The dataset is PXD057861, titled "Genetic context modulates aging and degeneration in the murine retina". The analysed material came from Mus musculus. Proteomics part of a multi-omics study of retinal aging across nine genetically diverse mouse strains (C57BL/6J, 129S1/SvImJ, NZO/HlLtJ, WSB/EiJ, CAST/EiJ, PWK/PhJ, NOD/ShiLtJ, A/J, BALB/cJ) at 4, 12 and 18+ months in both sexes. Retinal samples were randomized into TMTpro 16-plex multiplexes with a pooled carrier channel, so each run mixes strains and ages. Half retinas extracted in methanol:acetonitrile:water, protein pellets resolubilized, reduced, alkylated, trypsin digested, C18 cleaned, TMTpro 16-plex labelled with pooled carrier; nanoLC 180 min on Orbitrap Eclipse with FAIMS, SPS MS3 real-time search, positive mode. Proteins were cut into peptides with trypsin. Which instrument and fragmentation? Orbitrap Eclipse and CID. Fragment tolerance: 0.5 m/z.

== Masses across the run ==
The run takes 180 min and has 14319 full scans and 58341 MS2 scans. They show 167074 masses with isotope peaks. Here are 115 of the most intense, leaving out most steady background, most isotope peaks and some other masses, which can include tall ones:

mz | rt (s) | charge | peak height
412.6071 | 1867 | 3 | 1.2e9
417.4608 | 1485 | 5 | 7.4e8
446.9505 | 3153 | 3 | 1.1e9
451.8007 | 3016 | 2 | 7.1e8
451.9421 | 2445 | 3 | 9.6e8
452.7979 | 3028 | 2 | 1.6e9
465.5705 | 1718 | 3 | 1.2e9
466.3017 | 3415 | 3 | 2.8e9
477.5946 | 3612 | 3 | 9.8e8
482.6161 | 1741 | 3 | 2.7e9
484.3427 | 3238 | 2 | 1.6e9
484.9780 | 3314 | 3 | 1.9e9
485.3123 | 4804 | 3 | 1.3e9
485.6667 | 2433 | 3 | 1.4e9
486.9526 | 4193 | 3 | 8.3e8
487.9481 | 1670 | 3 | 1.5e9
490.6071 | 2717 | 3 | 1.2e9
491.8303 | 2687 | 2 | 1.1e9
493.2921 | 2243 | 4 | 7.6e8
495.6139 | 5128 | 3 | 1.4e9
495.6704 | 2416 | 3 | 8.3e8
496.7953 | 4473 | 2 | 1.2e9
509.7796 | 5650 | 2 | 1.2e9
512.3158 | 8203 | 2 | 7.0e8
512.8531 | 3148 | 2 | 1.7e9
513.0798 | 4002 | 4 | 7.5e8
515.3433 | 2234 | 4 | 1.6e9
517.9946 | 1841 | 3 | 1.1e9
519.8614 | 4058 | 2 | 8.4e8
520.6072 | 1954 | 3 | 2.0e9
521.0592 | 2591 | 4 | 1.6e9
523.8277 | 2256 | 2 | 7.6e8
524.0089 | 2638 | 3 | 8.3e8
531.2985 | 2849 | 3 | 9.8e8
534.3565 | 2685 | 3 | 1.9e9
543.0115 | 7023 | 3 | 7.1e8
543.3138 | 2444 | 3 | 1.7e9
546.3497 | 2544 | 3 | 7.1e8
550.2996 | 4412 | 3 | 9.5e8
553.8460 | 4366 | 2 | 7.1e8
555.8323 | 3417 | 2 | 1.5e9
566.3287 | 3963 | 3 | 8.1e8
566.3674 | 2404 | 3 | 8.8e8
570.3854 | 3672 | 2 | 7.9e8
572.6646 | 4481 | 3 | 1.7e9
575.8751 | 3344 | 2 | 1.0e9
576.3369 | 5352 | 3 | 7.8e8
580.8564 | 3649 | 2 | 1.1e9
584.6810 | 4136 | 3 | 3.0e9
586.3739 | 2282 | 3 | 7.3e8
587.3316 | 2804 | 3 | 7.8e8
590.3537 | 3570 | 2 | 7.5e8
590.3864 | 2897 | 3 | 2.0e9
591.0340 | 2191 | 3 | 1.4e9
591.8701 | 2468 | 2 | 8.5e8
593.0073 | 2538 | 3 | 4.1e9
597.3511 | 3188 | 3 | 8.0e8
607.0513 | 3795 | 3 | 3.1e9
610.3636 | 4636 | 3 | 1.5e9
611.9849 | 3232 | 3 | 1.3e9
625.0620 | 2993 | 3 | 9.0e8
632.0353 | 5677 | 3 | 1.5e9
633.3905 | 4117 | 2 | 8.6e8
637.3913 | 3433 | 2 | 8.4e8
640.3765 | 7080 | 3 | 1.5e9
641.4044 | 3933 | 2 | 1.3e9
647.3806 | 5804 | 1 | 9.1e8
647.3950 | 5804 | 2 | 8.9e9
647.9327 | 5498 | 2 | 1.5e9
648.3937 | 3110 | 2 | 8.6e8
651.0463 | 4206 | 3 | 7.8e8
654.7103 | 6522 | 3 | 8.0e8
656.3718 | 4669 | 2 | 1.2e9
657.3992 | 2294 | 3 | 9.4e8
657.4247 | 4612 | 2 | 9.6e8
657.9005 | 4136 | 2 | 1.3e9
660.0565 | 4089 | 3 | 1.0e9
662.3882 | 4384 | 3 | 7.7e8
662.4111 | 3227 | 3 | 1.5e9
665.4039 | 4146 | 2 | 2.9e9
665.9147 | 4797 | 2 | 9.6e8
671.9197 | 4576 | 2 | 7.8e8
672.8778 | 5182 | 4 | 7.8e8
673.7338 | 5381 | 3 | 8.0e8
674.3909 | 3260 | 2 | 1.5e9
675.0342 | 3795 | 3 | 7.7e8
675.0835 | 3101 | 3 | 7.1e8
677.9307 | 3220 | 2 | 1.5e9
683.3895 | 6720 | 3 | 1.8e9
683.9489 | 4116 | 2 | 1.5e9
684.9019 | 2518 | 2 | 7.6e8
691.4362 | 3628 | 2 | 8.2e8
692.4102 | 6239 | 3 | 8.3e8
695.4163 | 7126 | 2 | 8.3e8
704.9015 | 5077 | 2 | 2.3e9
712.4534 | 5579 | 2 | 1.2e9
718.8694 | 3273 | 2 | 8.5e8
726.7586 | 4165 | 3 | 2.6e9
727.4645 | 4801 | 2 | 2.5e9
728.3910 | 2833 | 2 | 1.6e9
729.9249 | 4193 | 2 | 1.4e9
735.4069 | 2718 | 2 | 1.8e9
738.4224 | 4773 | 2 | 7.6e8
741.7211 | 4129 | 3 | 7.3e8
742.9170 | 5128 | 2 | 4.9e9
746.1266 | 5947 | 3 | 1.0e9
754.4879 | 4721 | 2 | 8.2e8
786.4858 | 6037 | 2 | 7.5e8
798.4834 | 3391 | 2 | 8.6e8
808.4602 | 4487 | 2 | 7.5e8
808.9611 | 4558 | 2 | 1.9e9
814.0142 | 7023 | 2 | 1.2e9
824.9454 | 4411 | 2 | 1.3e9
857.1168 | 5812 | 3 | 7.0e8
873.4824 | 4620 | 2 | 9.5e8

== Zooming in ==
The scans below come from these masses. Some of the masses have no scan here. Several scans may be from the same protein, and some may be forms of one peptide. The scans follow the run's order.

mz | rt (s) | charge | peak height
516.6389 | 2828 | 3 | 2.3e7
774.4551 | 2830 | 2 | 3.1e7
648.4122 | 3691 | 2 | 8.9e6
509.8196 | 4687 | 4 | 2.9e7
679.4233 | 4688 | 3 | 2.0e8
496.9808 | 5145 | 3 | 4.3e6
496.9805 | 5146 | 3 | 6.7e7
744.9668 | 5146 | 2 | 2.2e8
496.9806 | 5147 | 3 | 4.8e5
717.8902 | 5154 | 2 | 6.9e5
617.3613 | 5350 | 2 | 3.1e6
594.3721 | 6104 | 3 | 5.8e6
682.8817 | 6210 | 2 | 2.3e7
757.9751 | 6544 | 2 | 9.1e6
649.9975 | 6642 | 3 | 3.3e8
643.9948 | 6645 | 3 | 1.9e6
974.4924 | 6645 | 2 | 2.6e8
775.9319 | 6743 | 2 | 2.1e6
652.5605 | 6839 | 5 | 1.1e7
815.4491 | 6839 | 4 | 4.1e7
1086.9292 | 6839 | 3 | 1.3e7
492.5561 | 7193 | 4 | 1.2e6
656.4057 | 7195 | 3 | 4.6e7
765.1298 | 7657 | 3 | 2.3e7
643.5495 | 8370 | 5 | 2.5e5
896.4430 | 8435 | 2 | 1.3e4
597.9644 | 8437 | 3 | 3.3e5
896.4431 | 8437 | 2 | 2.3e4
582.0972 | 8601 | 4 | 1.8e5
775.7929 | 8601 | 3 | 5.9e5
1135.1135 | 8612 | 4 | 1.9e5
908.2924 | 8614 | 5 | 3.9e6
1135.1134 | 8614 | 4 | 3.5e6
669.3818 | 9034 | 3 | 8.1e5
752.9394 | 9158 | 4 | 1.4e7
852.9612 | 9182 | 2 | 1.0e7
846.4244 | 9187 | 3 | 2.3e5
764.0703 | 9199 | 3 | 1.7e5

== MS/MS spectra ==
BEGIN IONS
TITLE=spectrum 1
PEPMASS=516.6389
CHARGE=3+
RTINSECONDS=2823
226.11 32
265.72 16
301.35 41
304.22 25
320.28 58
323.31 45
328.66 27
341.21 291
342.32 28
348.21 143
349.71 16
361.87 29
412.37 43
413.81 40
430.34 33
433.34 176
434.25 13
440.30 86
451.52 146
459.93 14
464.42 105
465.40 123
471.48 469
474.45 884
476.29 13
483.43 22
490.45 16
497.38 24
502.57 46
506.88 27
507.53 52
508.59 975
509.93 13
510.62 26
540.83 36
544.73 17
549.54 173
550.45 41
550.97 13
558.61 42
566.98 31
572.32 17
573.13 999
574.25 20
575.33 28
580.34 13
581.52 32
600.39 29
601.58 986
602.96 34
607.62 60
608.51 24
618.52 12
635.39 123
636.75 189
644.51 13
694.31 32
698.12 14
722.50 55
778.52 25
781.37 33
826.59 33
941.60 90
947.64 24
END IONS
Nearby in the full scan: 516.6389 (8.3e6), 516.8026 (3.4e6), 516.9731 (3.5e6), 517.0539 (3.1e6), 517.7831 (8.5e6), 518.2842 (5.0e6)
Fragment annotation: y1 +K(+304.21) (451.52); y2 +G (508.59); y3 +V (607.62); y4 +D (722.50); y4++ (361.87); y6 +PQ (947.64); y6++ (474.45); y8++ +PA (558.61); b1 +(+304.21)-Q (433.34); b3 +PA (601.58); b5 +PQ (826.59); b6 +D (941.60); b6++ (471.48); y6-H2O++ (465.40); a2 (502.57); b8++ or y8-H2O++ (549.54); b1 M+1 (434.25); y3 M+1 (608.51)
Putative peptide: (+304.21)-QPAPQDVGK(+304.21) 99%

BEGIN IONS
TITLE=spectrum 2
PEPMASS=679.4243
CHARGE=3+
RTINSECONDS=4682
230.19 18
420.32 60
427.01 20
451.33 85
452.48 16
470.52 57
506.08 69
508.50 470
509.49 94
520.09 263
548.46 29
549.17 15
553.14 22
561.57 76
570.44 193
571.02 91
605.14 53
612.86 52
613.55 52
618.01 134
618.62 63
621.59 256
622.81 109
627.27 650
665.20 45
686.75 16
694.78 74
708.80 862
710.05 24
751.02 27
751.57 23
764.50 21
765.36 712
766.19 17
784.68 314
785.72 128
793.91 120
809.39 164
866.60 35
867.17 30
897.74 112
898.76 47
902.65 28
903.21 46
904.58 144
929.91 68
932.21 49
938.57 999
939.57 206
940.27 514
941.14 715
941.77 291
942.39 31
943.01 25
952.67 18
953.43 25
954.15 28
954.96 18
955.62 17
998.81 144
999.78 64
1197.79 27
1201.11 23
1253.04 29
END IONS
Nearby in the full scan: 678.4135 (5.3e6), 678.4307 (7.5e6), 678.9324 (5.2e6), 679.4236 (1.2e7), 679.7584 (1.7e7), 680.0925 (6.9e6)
Fragment annotation: y1 +K(+304.21) (451.33); y2 +G (508.50); y3 +L (621.59); y4 +Y (784.68); y5 +I (897.74); y6 +T (998.81); y9++ +K(+304.21)SV (809.39); b1 +(+304.21)-D (420.32); b2++ +K(+304.21) (427.01); b3++ +S (470.52); b4++ +V (520.09); b5++ +T (570.44); b6 +I (1253.04); b6++ (627.27); b7++ +Y (708.80); b8++ +L (765.36); b9++ +G (793.91); b5-H2O++ (561.57); b6-H2O++ (618.01); y1 M+1 (452.48); y2 M+1 (509.49); y4 M+1 (785.72); y5 M+1 (898.76); y6 M+1 (999.78)
Putative peptide: (+304.21)-DK(+304.21)SVTIYLGK(+304.21) 99%

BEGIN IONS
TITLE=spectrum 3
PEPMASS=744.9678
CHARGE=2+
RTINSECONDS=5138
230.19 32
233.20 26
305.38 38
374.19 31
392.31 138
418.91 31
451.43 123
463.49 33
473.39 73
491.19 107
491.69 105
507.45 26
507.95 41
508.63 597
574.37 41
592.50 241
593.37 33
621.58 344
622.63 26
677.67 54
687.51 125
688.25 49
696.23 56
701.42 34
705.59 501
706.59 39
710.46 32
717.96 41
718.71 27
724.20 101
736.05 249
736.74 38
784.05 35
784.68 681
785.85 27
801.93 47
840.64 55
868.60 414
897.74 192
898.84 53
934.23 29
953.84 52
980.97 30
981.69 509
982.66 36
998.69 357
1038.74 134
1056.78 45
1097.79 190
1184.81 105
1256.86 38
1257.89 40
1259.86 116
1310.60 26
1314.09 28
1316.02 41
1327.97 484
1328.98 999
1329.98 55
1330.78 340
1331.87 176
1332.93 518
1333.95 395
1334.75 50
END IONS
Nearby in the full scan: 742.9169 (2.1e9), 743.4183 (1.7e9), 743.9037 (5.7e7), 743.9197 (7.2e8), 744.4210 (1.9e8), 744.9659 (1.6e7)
Relative to scan 2, the neutral mass is about 547.33 Da lighter. The peaks in common include scan 2's y1, y2, y3, y4, y5 and y6. Shifted by that mass: scan 2's b6 to 705.59 (b4 here).
Fragment annotation: y1 +K(+304.21) (451.43); y2 +G (508.63); y3 +L (621.58); y4 +Y (784.68); y5 +I (897.74); y6 +T (998.69); y7 +V (1097.79); b1 +(+304.21)-S (392.31); b3 +VT (592.50); b4 +I (705.59); b5 +Y (868.60); b6 +L (981.69); b7 +G (1038.74); b2-H2O (473.39); b3-H2O (574.37); b4-H2O (687.51); a2 (463.49); a5 (840.64); parent-H2O++ (736.05); b3 M+1 (593.37); y3 M+1 (622.63); b4 M+1 (706.59); y4 M+1 (785.85); y5 M+1 (898.84); b6 M+1 (982.66)
Putative peptide: (+304.21)-SVTIYLGK(+304.21) 99%

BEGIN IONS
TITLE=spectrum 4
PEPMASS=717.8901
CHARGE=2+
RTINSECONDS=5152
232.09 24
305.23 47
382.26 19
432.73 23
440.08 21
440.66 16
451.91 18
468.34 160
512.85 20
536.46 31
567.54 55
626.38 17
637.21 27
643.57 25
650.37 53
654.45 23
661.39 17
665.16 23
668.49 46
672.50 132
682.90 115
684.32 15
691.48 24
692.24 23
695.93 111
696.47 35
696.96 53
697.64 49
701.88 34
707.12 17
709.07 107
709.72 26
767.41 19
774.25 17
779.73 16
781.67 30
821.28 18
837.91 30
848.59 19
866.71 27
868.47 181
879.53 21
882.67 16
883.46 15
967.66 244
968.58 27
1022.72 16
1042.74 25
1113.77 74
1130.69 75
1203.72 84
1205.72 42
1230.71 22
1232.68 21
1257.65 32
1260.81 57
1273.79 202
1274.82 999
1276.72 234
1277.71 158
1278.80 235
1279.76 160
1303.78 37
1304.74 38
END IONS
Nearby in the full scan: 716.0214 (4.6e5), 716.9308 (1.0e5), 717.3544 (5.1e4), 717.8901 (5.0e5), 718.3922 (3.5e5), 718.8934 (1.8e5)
Fragment annotation: y5 (654.45); y7 +TL (868.47); y8 +V (967.66); b1 +(+304.21)-Y (468.34); b2 +V (567.54); b3 +T (668.49); b4 +L (781.67); b5 +T (882.67); b6 +C(+57.02) (1042.74); b7 +A (1113.77); b8 +F (1260.81); y2-NH3 (305.23); y4-NH3 (536.46); b3-H2O (650.37); parent-H2O++ (709.07); y8 M+1 (968.58)
Putative peptide: (+304.21)-YVTLTC(+57.02)AFR 99%

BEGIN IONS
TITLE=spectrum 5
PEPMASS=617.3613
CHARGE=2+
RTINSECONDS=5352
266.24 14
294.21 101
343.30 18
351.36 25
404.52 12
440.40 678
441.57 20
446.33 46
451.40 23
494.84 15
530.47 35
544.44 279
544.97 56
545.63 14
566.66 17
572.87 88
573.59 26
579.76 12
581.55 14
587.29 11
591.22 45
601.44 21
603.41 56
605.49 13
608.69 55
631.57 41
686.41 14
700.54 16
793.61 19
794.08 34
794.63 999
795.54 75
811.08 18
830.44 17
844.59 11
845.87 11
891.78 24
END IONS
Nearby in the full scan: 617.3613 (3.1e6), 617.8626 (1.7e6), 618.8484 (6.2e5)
Fragment annotation: y5 (440.40); y6 +Y (603.41); b3 +(+304.21)-VQV (631.57); b4 +Y (794.63); b5 +P (891.78); parent-H2O++ (608.69); y5 M+1 (441.57); b4 M+1 (795.54)
Putative peptide: (+304.21)-VQVYPPVGA 99%

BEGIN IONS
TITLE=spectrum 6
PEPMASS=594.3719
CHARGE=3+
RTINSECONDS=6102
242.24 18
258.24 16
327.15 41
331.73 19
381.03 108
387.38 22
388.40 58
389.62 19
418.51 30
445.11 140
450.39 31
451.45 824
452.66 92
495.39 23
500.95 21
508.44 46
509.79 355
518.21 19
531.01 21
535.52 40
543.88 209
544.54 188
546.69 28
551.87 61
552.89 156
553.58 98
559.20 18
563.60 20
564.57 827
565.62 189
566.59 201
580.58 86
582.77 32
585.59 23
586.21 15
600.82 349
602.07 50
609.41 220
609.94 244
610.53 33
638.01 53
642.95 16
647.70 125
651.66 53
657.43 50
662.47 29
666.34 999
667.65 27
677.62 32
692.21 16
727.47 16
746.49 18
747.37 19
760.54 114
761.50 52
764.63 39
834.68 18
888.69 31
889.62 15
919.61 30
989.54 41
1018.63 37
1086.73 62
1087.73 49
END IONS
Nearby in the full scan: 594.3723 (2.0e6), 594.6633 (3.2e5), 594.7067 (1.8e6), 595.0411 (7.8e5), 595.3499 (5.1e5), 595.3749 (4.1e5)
Fragment annotation: y1 +K(+304.21) (451.45); y2 +L (564.57); y3 +L (677.62); y4 +S (764.63); b1 +(+304.21)-L (418.51); b3 +TQ (647.70); b4 +L (760.54); b4++ (381.03); b5 +Q (888.69); b5++ (445.11); b6++ +E (509.79); b7++ +S (552.89); b8++ +L (609.41); b9++ +L (666.34); b7-H2O (1086.73); b7-H2O++ (543.88); b8-H2O++ (600.82); y2 M+1 (565.62); b4 M+1 (761.50); b5 M+1 (889.62)
Putative peptide: (+304.21)-LTQLQESLLK(+304.21) 99%

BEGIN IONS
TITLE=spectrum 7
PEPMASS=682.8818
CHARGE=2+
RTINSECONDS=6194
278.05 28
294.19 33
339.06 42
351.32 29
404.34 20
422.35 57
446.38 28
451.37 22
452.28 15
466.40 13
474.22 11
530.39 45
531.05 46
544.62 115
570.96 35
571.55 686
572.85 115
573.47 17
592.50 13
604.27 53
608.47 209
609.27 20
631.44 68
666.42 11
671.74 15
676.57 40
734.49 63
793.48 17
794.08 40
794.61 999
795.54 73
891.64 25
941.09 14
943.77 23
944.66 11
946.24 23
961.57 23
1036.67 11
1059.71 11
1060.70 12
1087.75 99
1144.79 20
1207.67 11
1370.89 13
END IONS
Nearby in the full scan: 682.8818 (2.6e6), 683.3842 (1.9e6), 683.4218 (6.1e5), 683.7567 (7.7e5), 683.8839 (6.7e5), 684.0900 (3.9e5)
Compared with scan 5, this peptide measures about 131.04 Da heavier. The peaks in common include scan 5's b3, b4 and b5. Moved by the same mass: scan 5's y5 to 571.55 (y6 here), y6 to 734.49 (y7 here).
Fragment annotation: y3 +GAM (278.05); y6 +PPV (571.55); y7 +Y (734.49); y9 +QV (961.57); b1 +(+304.21)-V (404.34); b3 +QV (631.44); b4 +Y (794.61); b5 +P (891.64); b7 +PV (1087.75); b8 +G (1144.79); b4 M+1 (795.54)
Putative peptide: (+304.21)-VQVYPPVGAM 99%

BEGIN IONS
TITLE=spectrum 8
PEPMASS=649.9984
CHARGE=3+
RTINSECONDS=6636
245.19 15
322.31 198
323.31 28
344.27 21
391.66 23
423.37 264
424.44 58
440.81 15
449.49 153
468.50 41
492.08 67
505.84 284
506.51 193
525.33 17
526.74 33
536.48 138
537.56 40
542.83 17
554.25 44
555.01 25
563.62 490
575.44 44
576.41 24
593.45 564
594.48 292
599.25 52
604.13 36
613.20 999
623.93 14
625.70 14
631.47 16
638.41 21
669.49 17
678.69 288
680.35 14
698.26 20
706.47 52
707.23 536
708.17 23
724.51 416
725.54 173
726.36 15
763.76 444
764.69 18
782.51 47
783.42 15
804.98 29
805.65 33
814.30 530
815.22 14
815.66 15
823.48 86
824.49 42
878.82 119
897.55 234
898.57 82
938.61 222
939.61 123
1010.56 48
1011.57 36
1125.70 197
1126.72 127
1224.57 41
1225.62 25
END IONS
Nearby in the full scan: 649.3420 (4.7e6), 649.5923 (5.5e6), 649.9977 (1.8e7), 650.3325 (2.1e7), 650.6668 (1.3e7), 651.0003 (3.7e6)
Fragment annotation: y2 +FR (322.31); y3 +T (423.37); y4 +L (536.48); y5 +G (593.45); y6 +M (724.51); y7 +V (823.48); y8 +D (938.61); b1 +(+304.21)-Y (468.50); b4 +GQE (782.51); b5 +D (897.55); b5++ (449.49); b6 +I (1010.56); b6++ (505.84); b7 +D (1125.70); b7++ (563.62); b8++ +V (613.20); b9++ +M (678.69); b10++ +G (707.23); b11++ +L (763.76); b12++ +T (814.30); y6-H2O (706.47); b8-H2O++ (604.13); b12-H2O++ (804.98); b13-H2O++ (878.82); y3 M+1 (424.44); y4 M+1 (537.56); y5 M+1 (594.48); y6 M+1 (725.54); b4 M+1 (783.42); y7 M+1 (824.49); b5 M+1 (898.57); y8 M+1 (939.61); b6 M+1 (1011.57); b7 M+1 (1126.72)
Putative peptide: (+304.21)-YGQEDIDVMGLTFR 99%

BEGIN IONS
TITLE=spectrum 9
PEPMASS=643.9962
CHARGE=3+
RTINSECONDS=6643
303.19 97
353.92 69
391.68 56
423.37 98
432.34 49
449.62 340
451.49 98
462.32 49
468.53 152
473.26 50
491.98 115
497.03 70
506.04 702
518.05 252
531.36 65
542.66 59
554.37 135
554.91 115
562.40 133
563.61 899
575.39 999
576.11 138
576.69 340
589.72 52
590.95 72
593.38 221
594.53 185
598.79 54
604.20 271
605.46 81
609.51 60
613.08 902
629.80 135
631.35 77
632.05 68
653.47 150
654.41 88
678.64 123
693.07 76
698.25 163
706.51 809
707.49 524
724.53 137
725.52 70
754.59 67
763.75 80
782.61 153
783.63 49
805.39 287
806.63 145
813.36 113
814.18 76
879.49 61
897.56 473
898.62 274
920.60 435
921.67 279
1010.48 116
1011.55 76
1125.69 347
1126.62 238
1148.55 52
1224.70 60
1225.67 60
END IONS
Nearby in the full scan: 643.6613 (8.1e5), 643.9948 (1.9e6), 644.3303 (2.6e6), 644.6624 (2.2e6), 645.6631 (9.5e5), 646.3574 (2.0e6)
Fragment annotation: no assignments
Putative peptide: none found

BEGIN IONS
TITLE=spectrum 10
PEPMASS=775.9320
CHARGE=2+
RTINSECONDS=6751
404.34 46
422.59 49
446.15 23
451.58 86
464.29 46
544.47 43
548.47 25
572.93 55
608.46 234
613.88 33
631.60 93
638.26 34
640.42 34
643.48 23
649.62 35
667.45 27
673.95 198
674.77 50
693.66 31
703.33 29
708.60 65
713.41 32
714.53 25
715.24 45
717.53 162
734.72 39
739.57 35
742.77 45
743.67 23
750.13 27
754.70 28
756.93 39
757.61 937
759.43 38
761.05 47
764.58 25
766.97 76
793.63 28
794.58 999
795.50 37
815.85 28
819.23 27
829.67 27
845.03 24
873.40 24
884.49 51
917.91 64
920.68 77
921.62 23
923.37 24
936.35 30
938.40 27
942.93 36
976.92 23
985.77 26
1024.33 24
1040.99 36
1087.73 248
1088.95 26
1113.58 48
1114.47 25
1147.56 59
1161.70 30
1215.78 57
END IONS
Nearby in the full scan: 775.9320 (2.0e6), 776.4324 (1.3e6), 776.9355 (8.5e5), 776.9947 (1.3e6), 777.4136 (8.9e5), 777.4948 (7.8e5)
Compared with scan 7, the neutral mass is about 186.10 Da heavier. Shared peaks include that scan's b1, b3, b4 and b7. Shifted by that mass: scan 7's y3 to 464.29 (y5 here), y6 to 757.61 (y8 here), y9 to 1147.56 (y11 here).
Fragment annotation: y5 (464.29); y8 +PPV (757.61); y11 +QVY (1147.56); b1 +(+304.21)-V (404.34); b3 +QV (631.60); b4 +Y (794.58); b7 +PPV (1087.73); b9 +GA (1215.78); b4 M+1 (795.50)
Putative peptide: (+304.21)-VQVYPPVGAMSV 85%

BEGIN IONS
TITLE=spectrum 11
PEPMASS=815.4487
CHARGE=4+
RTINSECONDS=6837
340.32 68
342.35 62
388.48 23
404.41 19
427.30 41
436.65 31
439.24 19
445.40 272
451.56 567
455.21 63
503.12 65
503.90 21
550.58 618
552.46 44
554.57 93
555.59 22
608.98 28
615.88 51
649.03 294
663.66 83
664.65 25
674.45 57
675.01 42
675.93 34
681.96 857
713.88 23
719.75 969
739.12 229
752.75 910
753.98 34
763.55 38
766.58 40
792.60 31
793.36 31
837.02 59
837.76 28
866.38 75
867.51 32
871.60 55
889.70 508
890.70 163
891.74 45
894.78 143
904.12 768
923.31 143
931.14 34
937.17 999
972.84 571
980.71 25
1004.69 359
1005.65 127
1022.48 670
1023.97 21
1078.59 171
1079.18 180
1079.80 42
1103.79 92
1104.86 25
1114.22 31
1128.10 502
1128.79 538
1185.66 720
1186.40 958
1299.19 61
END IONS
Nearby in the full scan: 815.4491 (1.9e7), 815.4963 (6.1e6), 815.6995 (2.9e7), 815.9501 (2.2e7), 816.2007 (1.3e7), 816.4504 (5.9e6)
Fragment annotation: y1 +K(+304.21) (451.56); y2 +V (550.58); y3 +L (663.66); y4 +E (792.60); y5 +P (889.70); y5++ (445.40); y6 +D (1004.69); y6++ (503.12); y7 +V (1103.79); y8++ +L (608.98); b9++ (674.45); b10++ +E (739.12); b12++ +PV (837.02); b13++ +D (894.78); b14++ +G (923.31); b15++ +V (972.84); b16++ +V (1022.48); b17++ +L (1078.59); b18++ +V (1128.10); b19++ +D (1185.66); y5-H2O (871.60); y3 M+1 (664.65); y5 M+1 (890.70); y6 M+1 (1005.65); y7 M+1 (1104.86)
Putative peptide: (+304.21)-DYVDHVSQVEPVDGVVLVDPELVK(+304.21) 99%

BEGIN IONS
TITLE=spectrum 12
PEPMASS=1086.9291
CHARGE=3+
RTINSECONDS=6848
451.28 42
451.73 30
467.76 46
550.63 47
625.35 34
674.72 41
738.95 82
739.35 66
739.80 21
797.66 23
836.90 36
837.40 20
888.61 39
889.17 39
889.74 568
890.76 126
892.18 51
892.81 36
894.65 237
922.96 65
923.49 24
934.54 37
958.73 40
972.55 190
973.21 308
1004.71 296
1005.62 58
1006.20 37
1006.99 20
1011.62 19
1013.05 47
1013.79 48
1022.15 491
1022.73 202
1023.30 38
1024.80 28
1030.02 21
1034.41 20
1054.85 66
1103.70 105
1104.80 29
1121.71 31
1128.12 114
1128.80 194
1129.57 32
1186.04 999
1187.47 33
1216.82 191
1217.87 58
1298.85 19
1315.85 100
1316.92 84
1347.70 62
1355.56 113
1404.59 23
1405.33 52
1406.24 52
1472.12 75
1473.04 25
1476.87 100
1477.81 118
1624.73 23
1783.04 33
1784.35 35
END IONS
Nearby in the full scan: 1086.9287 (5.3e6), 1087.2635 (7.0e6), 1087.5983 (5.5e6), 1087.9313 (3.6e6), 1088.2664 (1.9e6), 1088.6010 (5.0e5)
Same neutral mass as scan 11, in a different charge state and at about the same time. Recurring here: that scan's b16++, b18++, b19++, y1, y2, y5, y6 and y7.
Fragment annotation: y1 +K(+304.21) (451.28); y2 +V (550.63); y5 +PEL (889.74); y6 +D (1004.71); y7 +V (1103.70); y8 +L (1216.82); y9 +V (1315.85); y11 +GV (1472.12); y14 +PVD (1783.04); y14++ (892.18); y16++ +VE (1006.20); b4 (797.66); b5 +H (934.54); b9 (1347.70); b9++ (674.72); b10 +E (1476.87); b10++ (738.95); b13++ +PVD (894.65); b14++ +G (922.96); b15++ +V (972.55); b16++ +V (1022.15); b18++ +LV (1128.12); b19++ +D (1186.04); b22++ +PEL (1355.56); b16-H2O++ (1013.05); y5 M+1 (890.76); y6 M+1 (1005.62); y7 M+1 (1104.80); y8 M+1 (1217.87); y9 M+1 (1316.92); y11 M+1 (1473.04)
Putative peptide: (+304.21)-DYVDHVSQVEPVDGVVLVDPELVK(+304.21) 99%

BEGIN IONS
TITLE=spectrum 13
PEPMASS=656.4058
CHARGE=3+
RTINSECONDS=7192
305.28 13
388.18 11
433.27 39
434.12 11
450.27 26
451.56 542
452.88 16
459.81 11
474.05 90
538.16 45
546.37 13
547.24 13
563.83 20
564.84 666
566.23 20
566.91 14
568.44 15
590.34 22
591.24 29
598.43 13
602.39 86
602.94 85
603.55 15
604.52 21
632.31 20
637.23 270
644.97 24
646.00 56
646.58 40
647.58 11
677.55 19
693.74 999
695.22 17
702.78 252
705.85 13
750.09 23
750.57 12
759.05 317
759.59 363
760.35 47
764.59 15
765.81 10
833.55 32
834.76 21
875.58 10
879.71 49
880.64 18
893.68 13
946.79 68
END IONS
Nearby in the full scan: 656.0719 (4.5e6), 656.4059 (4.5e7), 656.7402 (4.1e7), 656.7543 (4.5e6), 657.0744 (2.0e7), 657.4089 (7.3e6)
Against scan 6, this peptide measures about 186.10 Da heavier. Shared peaks include that scan's y1 and y2. Shifted by that mass, divided by the ion's charge: that scan's b1 to 604.52 (b3 here), b3 to 833.55 (b5 here), b4 to 946.79 (b6 here), b4++ to 474.05 (b6++ here), b5++ to 538.16 (b7++ here).
Fragment annotation: y1 +K(+304.21) (451.56); y2 +L (564.84); b3 +(+304.21)-SVL (604.52); b5 +TQ (833.55); b6 +L (946.79); b6++ (474.05); b7++ +Q (538.16); b8++ +E (602.39); b9++ +S (646.00); b10++ +L (702.78); b11++ +L (759.05); b9-H2O++ (637.23); b10-H2O++ (693.74); b11-H2O++ (750.09)
Putative peptide: (+304.21)-SVLTQLQESLLK(+304.21) 99%

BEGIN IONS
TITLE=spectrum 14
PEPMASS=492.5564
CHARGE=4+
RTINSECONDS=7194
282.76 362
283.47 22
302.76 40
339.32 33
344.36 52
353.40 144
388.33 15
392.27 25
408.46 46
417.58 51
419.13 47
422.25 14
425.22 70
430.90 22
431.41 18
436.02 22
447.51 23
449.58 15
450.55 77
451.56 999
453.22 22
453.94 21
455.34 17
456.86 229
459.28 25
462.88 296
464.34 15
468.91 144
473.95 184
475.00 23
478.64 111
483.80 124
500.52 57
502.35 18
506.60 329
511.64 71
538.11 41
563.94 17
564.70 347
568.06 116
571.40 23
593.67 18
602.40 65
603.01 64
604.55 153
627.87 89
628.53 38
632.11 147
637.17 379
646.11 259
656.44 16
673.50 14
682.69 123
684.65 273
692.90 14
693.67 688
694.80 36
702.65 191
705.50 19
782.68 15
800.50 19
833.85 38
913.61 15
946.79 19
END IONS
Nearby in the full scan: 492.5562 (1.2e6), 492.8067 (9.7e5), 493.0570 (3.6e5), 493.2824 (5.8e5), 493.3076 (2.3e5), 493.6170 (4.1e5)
The same neutral mass as scan 13, at another charge and at about the same time. The peaks in common include that scan's b3, b5, b6++, b7++, b9++, b10++, y1 and y2.
Fragment annotation: y1 +K(+304.21) (451.56); y2 +L (564.70); y2++ (282.76); y5++ +ESL (447.51); y6++ +Q (511.64); y7++ +L (568.06); y8++ +Q (632.11); y9++ +T (682.69); b3 +(+304.21)-SVL (604.55); b4++ +T (353.40); b5 +Q (833.85); b6++ +L (473.95); b7++ +Q (538.11); b9++ +ES (646.11); b10++ +L (702.65); b9-H2O++ (637.17); b10-H2O++ (693.67)
Putative peptide: (+304.21)-SVLTQLQESLLK(+304.21) 99%

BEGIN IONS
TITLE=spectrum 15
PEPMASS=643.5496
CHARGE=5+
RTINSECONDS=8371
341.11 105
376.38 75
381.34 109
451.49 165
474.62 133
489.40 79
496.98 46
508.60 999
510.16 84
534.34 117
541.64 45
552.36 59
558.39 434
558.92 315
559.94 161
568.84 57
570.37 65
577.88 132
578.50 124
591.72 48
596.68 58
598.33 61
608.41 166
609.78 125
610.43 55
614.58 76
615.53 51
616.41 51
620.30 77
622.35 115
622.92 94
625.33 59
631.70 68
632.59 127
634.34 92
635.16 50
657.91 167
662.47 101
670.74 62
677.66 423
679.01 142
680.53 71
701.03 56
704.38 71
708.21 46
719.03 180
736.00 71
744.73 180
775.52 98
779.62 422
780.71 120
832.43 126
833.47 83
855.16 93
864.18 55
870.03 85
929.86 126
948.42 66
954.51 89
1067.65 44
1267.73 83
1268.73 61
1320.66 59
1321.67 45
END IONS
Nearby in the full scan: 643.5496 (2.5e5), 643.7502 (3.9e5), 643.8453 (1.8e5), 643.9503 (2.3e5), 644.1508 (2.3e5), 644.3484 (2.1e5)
Against scan 1, the neutral mass is about 1665.82 Da heavier. Shared peaks include that scan's y1, y2, y6++ and y8++.
Fragment annotation: y1 +K(+304.21) (451.49); y2 +G (508.60); y6++ (474.62); y7++ +A (510.16); y8++ +P (558.39); y10++ +LQ (679.01); y11++ +M (744.73); b3 +(+304.21)-LLT (632.59); b4 +F (779.62); b8 (1267.73); b12++ (864.18); b13++ +M (929.86); b3-H2O (614.58); b12-H2O++ (855.16); b4 M+1 (780.71); b8 M+1 (1268.73)
Putative peptide: (+304.21)-LLTFPDYLP(+15.99)C(+57.02)SVMLQPAPQDVGK(+304.21) 65%; else (+304.21)-LLTFPDYLPC(+57.02)SVM(+15.99)LQPAPQDVGK(+304.21) 30%
These differ only in where the modification sits.

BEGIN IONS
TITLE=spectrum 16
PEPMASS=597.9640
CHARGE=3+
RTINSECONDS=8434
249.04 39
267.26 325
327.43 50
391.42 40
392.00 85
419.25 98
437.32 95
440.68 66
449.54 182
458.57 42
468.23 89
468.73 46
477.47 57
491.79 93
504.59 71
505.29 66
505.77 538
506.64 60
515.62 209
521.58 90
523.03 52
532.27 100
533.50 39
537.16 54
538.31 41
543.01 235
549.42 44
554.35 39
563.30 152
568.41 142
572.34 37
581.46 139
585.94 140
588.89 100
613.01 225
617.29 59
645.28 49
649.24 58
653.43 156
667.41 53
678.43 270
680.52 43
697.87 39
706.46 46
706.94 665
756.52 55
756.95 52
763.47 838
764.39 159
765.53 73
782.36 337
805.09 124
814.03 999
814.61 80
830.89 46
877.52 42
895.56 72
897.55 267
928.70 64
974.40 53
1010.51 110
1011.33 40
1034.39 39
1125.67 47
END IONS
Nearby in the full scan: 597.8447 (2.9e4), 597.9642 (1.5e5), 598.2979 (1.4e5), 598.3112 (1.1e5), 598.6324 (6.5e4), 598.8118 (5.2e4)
Relative to scan 8, the neutral mass is about 156.10 Da lighter. The peaks in common include that scan's b6++, b7, b7++, b8++, b9++, b10++, b11++ and b12++. Shifted by that mass: scan 8's y3 to 267.26 (y2 here), y5 to 437.32 (y4 here), y6 to 568.41 (y5 here), y7 to 667.41 (y6 here).
Fragment annotation: y2 +TF (267.26); y4 +GL (437.32); y5 +M (568.41); y6 +V (667.41); y8 +ID (895.56); b1 +(+304.21)-Y (468.23); b3 +GQ (653.43); b5 +ED (897.55); b5++ (449.54); b6++ +I (505.77); b7 +D (1125.67); b7++ (563.30); b8++ +V (613.01); b9++ +M (678.43); b10++ +G (706.94); b11++ +L (763.47); b12++ +T (814.03); y4-H2O (419.25); b12-H2O++ (805.09); b4++ or y7++ (392.00); y7 or b4 (782.36); y9 or b6 (1010.51)
Putative peptide: (+304.21)-YGQEDIDVMGLTF 99%

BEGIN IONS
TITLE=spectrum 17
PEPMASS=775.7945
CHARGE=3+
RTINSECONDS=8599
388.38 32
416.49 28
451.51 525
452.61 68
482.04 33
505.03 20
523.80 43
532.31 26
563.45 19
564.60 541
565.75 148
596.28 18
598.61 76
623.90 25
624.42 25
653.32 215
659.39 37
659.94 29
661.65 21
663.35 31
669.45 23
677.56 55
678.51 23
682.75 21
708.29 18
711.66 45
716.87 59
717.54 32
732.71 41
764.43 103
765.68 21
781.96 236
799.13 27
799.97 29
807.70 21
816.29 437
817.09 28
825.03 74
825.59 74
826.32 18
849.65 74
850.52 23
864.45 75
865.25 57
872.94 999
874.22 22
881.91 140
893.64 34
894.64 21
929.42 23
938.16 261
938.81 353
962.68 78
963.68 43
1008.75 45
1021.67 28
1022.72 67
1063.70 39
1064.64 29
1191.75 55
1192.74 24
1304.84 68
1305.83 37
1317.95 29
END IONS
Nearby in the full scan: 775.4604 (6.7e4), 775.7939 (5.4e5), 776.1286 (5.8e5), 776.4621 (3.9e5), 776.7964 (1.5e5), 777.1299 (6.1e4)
Relative to scan 14, this peptide measures about 358.17 Da heavier. The peaks in common include scan 14's y1 and y2. Shifted by that mass, divided by the ion's charge: that scan's b3 to 962.68 (b7 here), b5 to 1191.75 (b9 here), b6++ to 653.32 (b10++ here), b10++ to 881.91 (b14++ here).
Fragment annotation: y1 +K(+304.21) (451.51); y2 +L (564.60); y3 +L (677.56); y4 +S (764.43); y5 +E (893.64); y6 +Q (1021.67); b4 (663.35); b6 +SV (849.65); b7 +L (962.68); b8 +T (1063.70); b9 +Q (1191.75); b10 +L (1304.84); b10++ (653.32); b14++ (881.91); b15++ +L (938.16); b13-H2O++ (816.29); b14-H2O++ (872.94); y1 M+1 (452.61); y2 M+1 (565.75); y3 M+1 (678.51); b6 M+1 (850.52); y5 M+1 (894.64); b7 M+1 (963.68); b8 M+1 (1064.64); b9 M+1 (1192.74); b10 M+1 (1305.83)
Putative peptide: (+304.21)-VGAMSVLTQLQESLLK(+304.21) 99%

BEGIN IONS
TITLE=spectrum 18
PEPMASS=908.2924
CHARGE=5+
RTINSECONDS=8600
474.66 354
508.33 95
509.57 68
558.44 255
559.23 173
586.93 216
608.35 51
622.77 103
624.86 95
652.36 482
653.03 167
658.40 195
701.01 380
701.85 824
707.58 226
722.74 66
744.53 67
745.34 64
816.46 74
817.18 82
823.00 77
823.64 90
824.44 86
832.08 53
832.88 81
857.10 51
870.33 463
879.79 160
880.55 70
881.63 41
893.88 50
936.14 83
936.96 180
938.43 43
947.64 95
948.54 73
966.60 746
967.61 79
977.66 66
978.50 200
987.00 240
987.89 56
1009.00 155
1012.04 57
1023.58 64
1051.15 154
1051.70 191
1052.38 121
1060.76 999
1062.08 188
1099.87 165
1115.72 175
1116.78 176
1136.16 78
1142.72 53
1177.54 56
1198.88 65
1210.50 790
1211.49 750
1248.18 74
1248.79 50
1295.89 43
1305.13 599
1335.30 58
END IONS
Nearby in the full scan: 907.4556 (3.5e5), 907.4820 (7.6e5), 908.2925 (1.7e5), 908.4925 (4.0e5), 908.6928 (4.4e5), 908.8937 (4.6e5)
Relative to scan 1, this peptide measures about 2989.53 Da heavier. Recurring here: scan 1's y2, y6, y6++ and y8++.
Fragment annotation: y2 +GK(+304.21) (508.33); y6 (947.64); y6++ (474.66); y8 +PA (1115.72); y8++ (558.44); y11++ +MLQ (744.53); y19++ (1210.50); b7++ (701.01); b9++ +PF (823.00); b11++ +LL (936.14); b12++ +T (987.00); b10++ or a3 (879.79); y6 M+1 (948.54)
Putative peptide: (+304.21)-K(+304.21)LGDNTYPFLLTFPDYLPC(+57.02)SVMLQPAPQDVGK(+304.21) 90%

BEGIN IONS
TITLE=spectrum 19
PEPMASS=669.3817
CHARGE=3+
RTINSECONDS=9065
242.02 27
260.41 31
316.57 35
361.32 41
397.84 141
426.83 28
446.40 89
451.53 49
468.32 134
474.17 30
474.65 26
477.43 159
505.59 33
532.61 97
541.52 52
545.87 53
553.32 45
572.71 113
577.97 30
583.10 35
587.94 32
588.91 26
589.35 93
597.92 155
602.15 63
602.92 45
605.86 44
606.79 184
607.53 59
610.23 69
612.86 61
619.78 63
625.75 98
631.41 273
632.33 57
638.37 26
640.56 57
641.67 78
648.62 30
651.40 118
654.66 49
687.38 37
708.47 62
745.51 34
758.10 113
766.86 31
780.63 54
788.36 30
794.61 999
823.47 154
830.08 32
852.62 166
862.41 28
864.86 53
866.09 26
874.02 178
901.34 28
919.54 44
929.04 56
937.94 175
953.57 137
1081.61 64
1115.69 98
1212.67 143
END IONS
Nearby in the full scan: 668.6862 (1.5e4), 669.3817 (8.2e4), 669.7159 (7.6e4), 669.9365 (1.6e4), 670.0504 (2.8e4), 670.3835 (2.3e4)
Against scan 10, this peptide measures about 455.27 Da heavier. Shared peaks include scan 10's b3 and b4. Moved by the same mass: scan 10's y5 to 919.54 (y9 here), y8 to 1212.67 (y12 here).
Fragment annotation: y2 +QL (260.41); y3 +T (361.32); y8 (862.41); y9 +G (919.54); y11 +PV (1115.69); y12 +P (1212.67); b2 +(+304.21)-VQ (532.61); b3 +V (631.41); b4 +Y (794.61); b4++ (397.84); b5++ +P (446.40); b8++ +PVG (572.71); b13++ (823.47); b14++ +T (874.02); b15++ +Q (937.94); b12-H2O++ (758.10); b3 M+1 (632.33)
Putative peptide: (+304.21)-VQVYPPVGAMSVLTQL 99%

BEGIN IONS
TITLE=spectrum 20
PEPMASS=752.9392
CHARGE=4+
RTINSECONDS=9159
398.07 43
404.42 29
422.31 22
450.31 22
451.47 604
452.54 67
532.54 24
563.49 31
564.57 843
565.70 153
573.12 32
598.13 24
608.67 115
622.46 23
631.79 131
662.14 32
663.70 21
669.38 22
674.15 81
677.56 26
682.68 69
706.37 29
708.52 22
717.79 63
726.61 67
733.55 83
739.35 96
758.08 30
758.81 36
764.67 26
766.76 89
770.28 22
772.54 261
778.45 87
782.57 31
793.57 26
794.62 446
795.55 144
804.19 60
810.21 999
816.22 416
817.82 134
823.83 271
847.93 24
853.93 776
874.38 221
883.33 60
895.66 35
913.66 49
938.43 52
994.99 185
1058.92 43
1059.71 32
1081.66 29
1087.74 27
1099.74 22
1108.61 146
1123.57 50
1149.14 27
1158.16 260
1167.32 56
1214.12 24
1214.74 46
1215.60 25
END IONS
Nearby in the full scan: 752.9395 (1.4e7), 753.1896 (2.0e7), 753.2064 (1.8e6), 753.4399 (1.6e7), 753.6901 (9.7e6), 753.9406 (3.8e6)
Compared with scan 17, the neutral mass is about 683.37 Da heavier. Recurring here: that scan's y1, y2, y3 and y4. Moved by the same mass, divided by the ion's charge: scan 17's b10++ to 994.99 (b16++ here).
Fragment annotation: y1 +K(+304.21) (451.47); y2 +L (564.57); y3 +L (677.56); y4 +S (764.67); y10++ (739.35); y18++ (1108.61); b1 +(+304.21)-V (404.42); b2 +Q (532.54); b4 +VY (794.62); b7 +PPV (1087.74); b9++ +GA (608.67); b13++ (823.83); b14++ +T (874.38); b16++ +QL (994.99); b17++ +Q (1058.92); a4 or b12++ (766.76); y1 M+1 (452.54); y2 M+1 (565.70); b4 M+1 (795.55)
Putative peptide: (+304.21)-VQVYPPVGAMSVLTQLQESLLK(+304.21) 99%

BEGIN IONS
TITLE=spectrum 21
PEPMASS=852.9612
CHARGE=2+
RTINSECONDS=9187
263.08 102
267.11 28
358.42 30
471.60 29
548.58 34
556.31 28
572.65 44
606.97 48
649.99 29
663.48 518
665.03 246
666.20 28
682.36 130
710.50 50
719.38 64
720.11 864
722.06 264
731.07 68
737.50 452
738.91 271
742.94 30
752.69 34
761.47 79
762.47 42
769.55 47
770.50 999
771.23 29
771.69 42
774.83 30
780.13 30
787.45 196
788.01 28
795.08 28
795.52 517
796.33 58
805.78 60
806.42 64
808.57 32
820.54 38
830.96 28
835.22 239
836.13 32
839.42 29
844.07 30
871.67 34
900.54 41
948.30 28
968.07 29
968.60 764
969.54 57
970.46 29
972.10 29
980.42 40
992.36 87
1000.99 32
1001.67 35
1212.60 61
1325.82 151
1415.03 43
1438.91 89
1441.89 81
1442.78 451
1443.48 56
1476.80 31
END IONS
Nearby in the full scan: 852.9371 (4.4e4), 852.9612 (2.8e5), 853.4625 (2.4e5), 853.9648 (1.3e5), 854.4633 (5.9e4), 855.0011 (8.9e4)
Fragment annotation: y2 +TF (267.11); y6 (737.50); y7 +Y (900.54); y8 +T (1001.67); b6 (968.60); b9 +PFL (1325.82); b10 +L (1438.91); b5-H2O (787.45); parent-H2O++ (844.07); b6 M+1 (969.54)
Putative peptide: (+304.21)-LGDNTYPFLLTF 99%

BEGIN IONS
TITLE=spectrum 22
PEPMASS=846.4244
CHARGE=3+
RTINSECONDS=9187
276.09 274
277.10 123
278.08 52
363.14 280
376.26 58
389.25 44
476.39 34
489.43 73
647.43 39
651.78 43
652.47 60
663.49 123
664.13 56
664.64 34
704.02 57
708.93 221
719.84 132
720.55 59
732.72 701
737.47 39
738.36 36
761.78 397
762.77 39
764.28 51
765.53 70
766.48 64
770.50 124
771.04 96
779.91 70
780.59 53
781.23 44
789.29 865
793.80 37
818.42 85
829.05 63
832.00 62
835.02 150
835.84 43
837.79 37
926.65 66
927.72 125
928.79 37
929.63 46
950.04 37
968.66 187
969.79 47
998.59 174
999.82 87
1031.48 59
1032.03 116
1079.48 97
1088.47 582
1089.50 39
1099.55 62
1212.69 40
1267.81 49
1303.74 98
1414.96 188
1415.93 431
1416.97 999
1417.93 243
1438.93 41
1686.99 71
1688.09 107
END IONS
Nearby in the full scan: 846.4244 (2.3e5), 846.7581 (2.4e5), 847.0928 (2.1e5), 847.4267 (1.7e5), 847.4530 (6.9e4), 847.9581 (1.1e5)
Against scan 21, the neutral mass is about 832.34 Da heavier. Shared peaks include scan 21's b6 and b10. Shifted by that mass: scan 21's y2 to 1099.55 (y9 here).
Fragment annotation: y3 +PC(+57.02)S (363.14); y4 +L (476.39); y8 (998.59); y9 +T (1099.55); b6 (968.66); b9++ +PFL (663.49); b10 +L (1438.93); b10++ (719.84); b11++ +T (770.50); b12 +F (1686.99); b14++ +PD (950.04); b15++ +Y (1032.03); b16++ +L (1088.47); b11-H2O++ (761.78); b12-H2O++ (835.02); b16-H2O++ (1079.48); b6 M+1 (969.79)
Putative peptide: (+304.21)-LGDNTYPFLLTFPDYLPC(+57.02)S 90%

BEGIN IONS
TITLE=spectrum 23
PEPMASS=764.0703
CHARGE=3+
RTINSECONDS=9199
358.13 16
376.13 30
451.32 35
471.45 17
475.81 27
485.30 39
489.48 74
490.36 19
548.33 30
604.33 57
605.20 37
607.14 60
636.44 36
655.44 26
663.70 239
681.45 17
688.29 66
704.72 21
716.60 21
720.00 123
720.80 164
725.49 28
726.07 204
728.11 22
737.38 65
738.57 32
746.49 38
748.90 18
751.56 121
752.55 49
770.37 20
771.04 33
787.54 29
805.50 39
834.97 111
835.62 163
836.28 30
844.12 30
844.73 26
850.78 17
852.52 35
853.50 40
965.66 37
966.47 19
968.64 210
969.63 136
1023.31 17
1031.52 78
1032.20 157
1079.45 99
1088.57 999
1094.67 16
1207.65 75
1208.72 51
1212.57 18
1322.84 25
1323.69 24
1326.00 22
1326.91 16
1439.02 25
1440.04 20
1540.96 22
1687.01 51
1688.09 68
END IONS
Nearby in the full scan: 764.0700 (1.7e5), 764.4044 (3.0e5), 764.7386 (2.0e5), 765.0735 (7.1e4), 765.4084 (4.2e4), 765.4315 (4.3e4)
Against scan 22, the neutral mass is about 247.06 Da lighter. Shared peaks include scan 22's b6, b9++, b10, b10++, b12 and b16++. Moved by the same mass: that scan's y8 to 751.56 (y6 here), y9 to 852.52 (y7 here).
Fragment annotation: y5 (604.33); y6 +F (751.56); y7 +T (852.52); y8 +L (965.66); y11 +PFL (1322.84); b5 (805.50); b6 +Y (968.64); b8++ +PF (607.14); b9 +L (1326.00); b9++ (663.70); b10 +L (1439.02); b10++ (720.00); b12 +TF (1687.01); b12++ (844.12); b16++ (1088.57); b5-H2O (787.54); b12-H2O++ (834.97); b16-H2O++ (1079.45); y6 M+1 (752.55); y8 M+1 (966.47); b6 M+1 (969.63); y11 M+1 (1323.69); b9 M+1 (1326.91); b10 M+1 (1440.04)
Putative peptide: (+304.21)-LGDNTYPFLLTFPDYLP 90%

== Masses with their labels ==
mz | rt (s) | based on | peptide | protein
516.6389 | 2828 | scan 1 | (+304.21)-QPAPQDVGK(+304.21) | Sag
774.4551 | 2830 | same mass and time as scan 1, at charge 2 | (+304.21)-QPAPQDVGK(+304.21) | Sag
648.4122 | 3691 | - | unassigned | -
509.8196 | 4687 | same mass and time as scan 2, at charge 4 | (+304.21)-DK(+304.21)SVTIYLGK(+304.21) | Sag
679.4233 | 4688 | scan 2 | (+304.21)-DK(+304.21)SVTIYLGK(+304.21) | Sag
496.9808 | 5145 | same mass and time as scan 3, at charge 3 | (+304.21)-SVTIYLGK(+304.21) | Sag
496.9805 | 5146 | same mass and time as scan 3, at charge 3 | (+304.21)-SVTIYLGK(+304.21) | Sag
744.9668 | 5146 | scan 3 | (+304.21)-SVTIYLGK(+304.21) | Sag
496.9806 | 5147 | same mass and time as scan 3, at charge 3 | (+304.21)-SVTIYLGK(+304.21) | Sag
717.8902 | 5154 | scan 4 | (+304.21)-YVTLTC(+57.02)AFR | Sag (or a close relative)
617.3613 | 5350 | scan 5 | (+304.21)-VQVYPPVGA | Sag
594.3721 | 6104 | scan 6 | (+304.21)-LTQLQESLLK(+304.21) | Sag
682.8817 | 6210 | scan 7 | (+304.21)-VQVYPPVGAM | Sag
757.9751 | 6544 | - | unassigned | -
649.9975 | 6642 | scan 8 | (+304.21)-YGQEDIDVMGLTFR | Sag
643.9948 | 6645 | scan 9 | unassigned | -
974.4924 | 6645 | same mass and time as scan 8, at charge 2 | (+304.21)-YGQEDIDVMGLTFR | Sag
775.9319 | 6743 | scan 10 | (+304.21)-VQVYPPVGAMSV | Sag
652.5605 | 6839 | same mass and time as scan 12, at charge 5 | (+304.21)-DYVDHVSQVEPVDGVVLVDPELVK(+304.21) | Sag
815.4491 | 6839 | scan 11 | (+304.21)-DYVDHVSQVEPVDGVVLVDPELVK(+304.21) | Sag
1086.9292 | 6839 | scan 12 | (+304.21)-DYVDHVSQVEPVDGVVLVDPELVK(+304.21) | Sag
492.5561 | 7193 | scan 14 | (+304.21)-SVLTQLQESLLK(+304.21) | Sag
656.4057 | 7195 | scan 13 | (+304.21)-SVLTQLQESLLK(+304.21) | Sag
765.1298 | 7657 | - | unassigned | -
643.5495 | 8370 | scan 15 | (+304.21)-LLTFPDYLP(+15.99)C(+57.02)SVMLQPAPQDVGK(+304.21) (site uncertain) | Sag
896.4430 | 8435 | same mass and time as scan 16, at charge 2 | (+304.21)-YGQEDIDVMGLTF | Sag
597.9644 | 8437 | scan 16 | (+304.21)-YGQEDIDVMGLTF | Sag
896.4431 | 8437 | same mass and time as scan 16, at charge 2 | (+304.21)-YGQEDIDVMGLTF | Sag
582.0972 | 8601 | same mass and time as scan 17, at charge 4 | (+304.21)-VGAMSVLTQLQESLLK(+304.21) | Sag
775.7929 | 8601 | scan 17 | (+304.21)-VGAMSVLTQLQESLLK(+304.21) | Sag
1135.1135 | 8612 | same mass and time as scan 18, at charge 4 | (+304.21)-K(+304.21)LGDNTYPFLLTFPDYLPC(+57.02)SVMLQPAPQDVGK(+304.21) | Sag
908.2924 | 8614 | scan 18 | (+304.21)-K(+304.21)LGDNTYPFLLTFPDYLPC(+57.02)SVMLQPAPQDVGK(+304.21) | Sag
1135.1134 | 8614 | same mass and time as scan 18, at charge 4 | (+304.21)-K(+304.21)LGDNTYPFLLTFPDYLPC(+57.02)SVMLQPAPQDVGK(+304.21) | Sag
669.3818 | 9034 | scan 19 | (+304.21)-VQVYPPVGAMSVLTQL | Sag
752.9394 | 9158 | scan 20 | (+304.21)-VQVYPPVGAMSVLTQLQESLLK(+304.21) | Sag
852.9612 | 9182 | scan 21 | (+304.21)-LGDNTYPFLLTF | Sag
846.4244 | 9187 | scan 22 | (+304.21)-LGDNTYPFLLTFPDYLPC(+57.02)S | Sag
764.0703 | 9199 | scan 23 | (+304.21)-LGDNTYPFLLTFPDYLP | Sag

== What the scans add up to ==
- Scans 1, 2, 3, 4, 5, 6, 7, 8, 10, 11, 12, 13, 14, 15, 16, 17, 18, 19, 20, 21, 22 and 23: 20 peptides of S-arrestin (Sag, P20443). These scans cover residues 20-29, 31-54, 59-81 and 89-142 of its 403 residues. 1 of the peptides could also come from a close relative.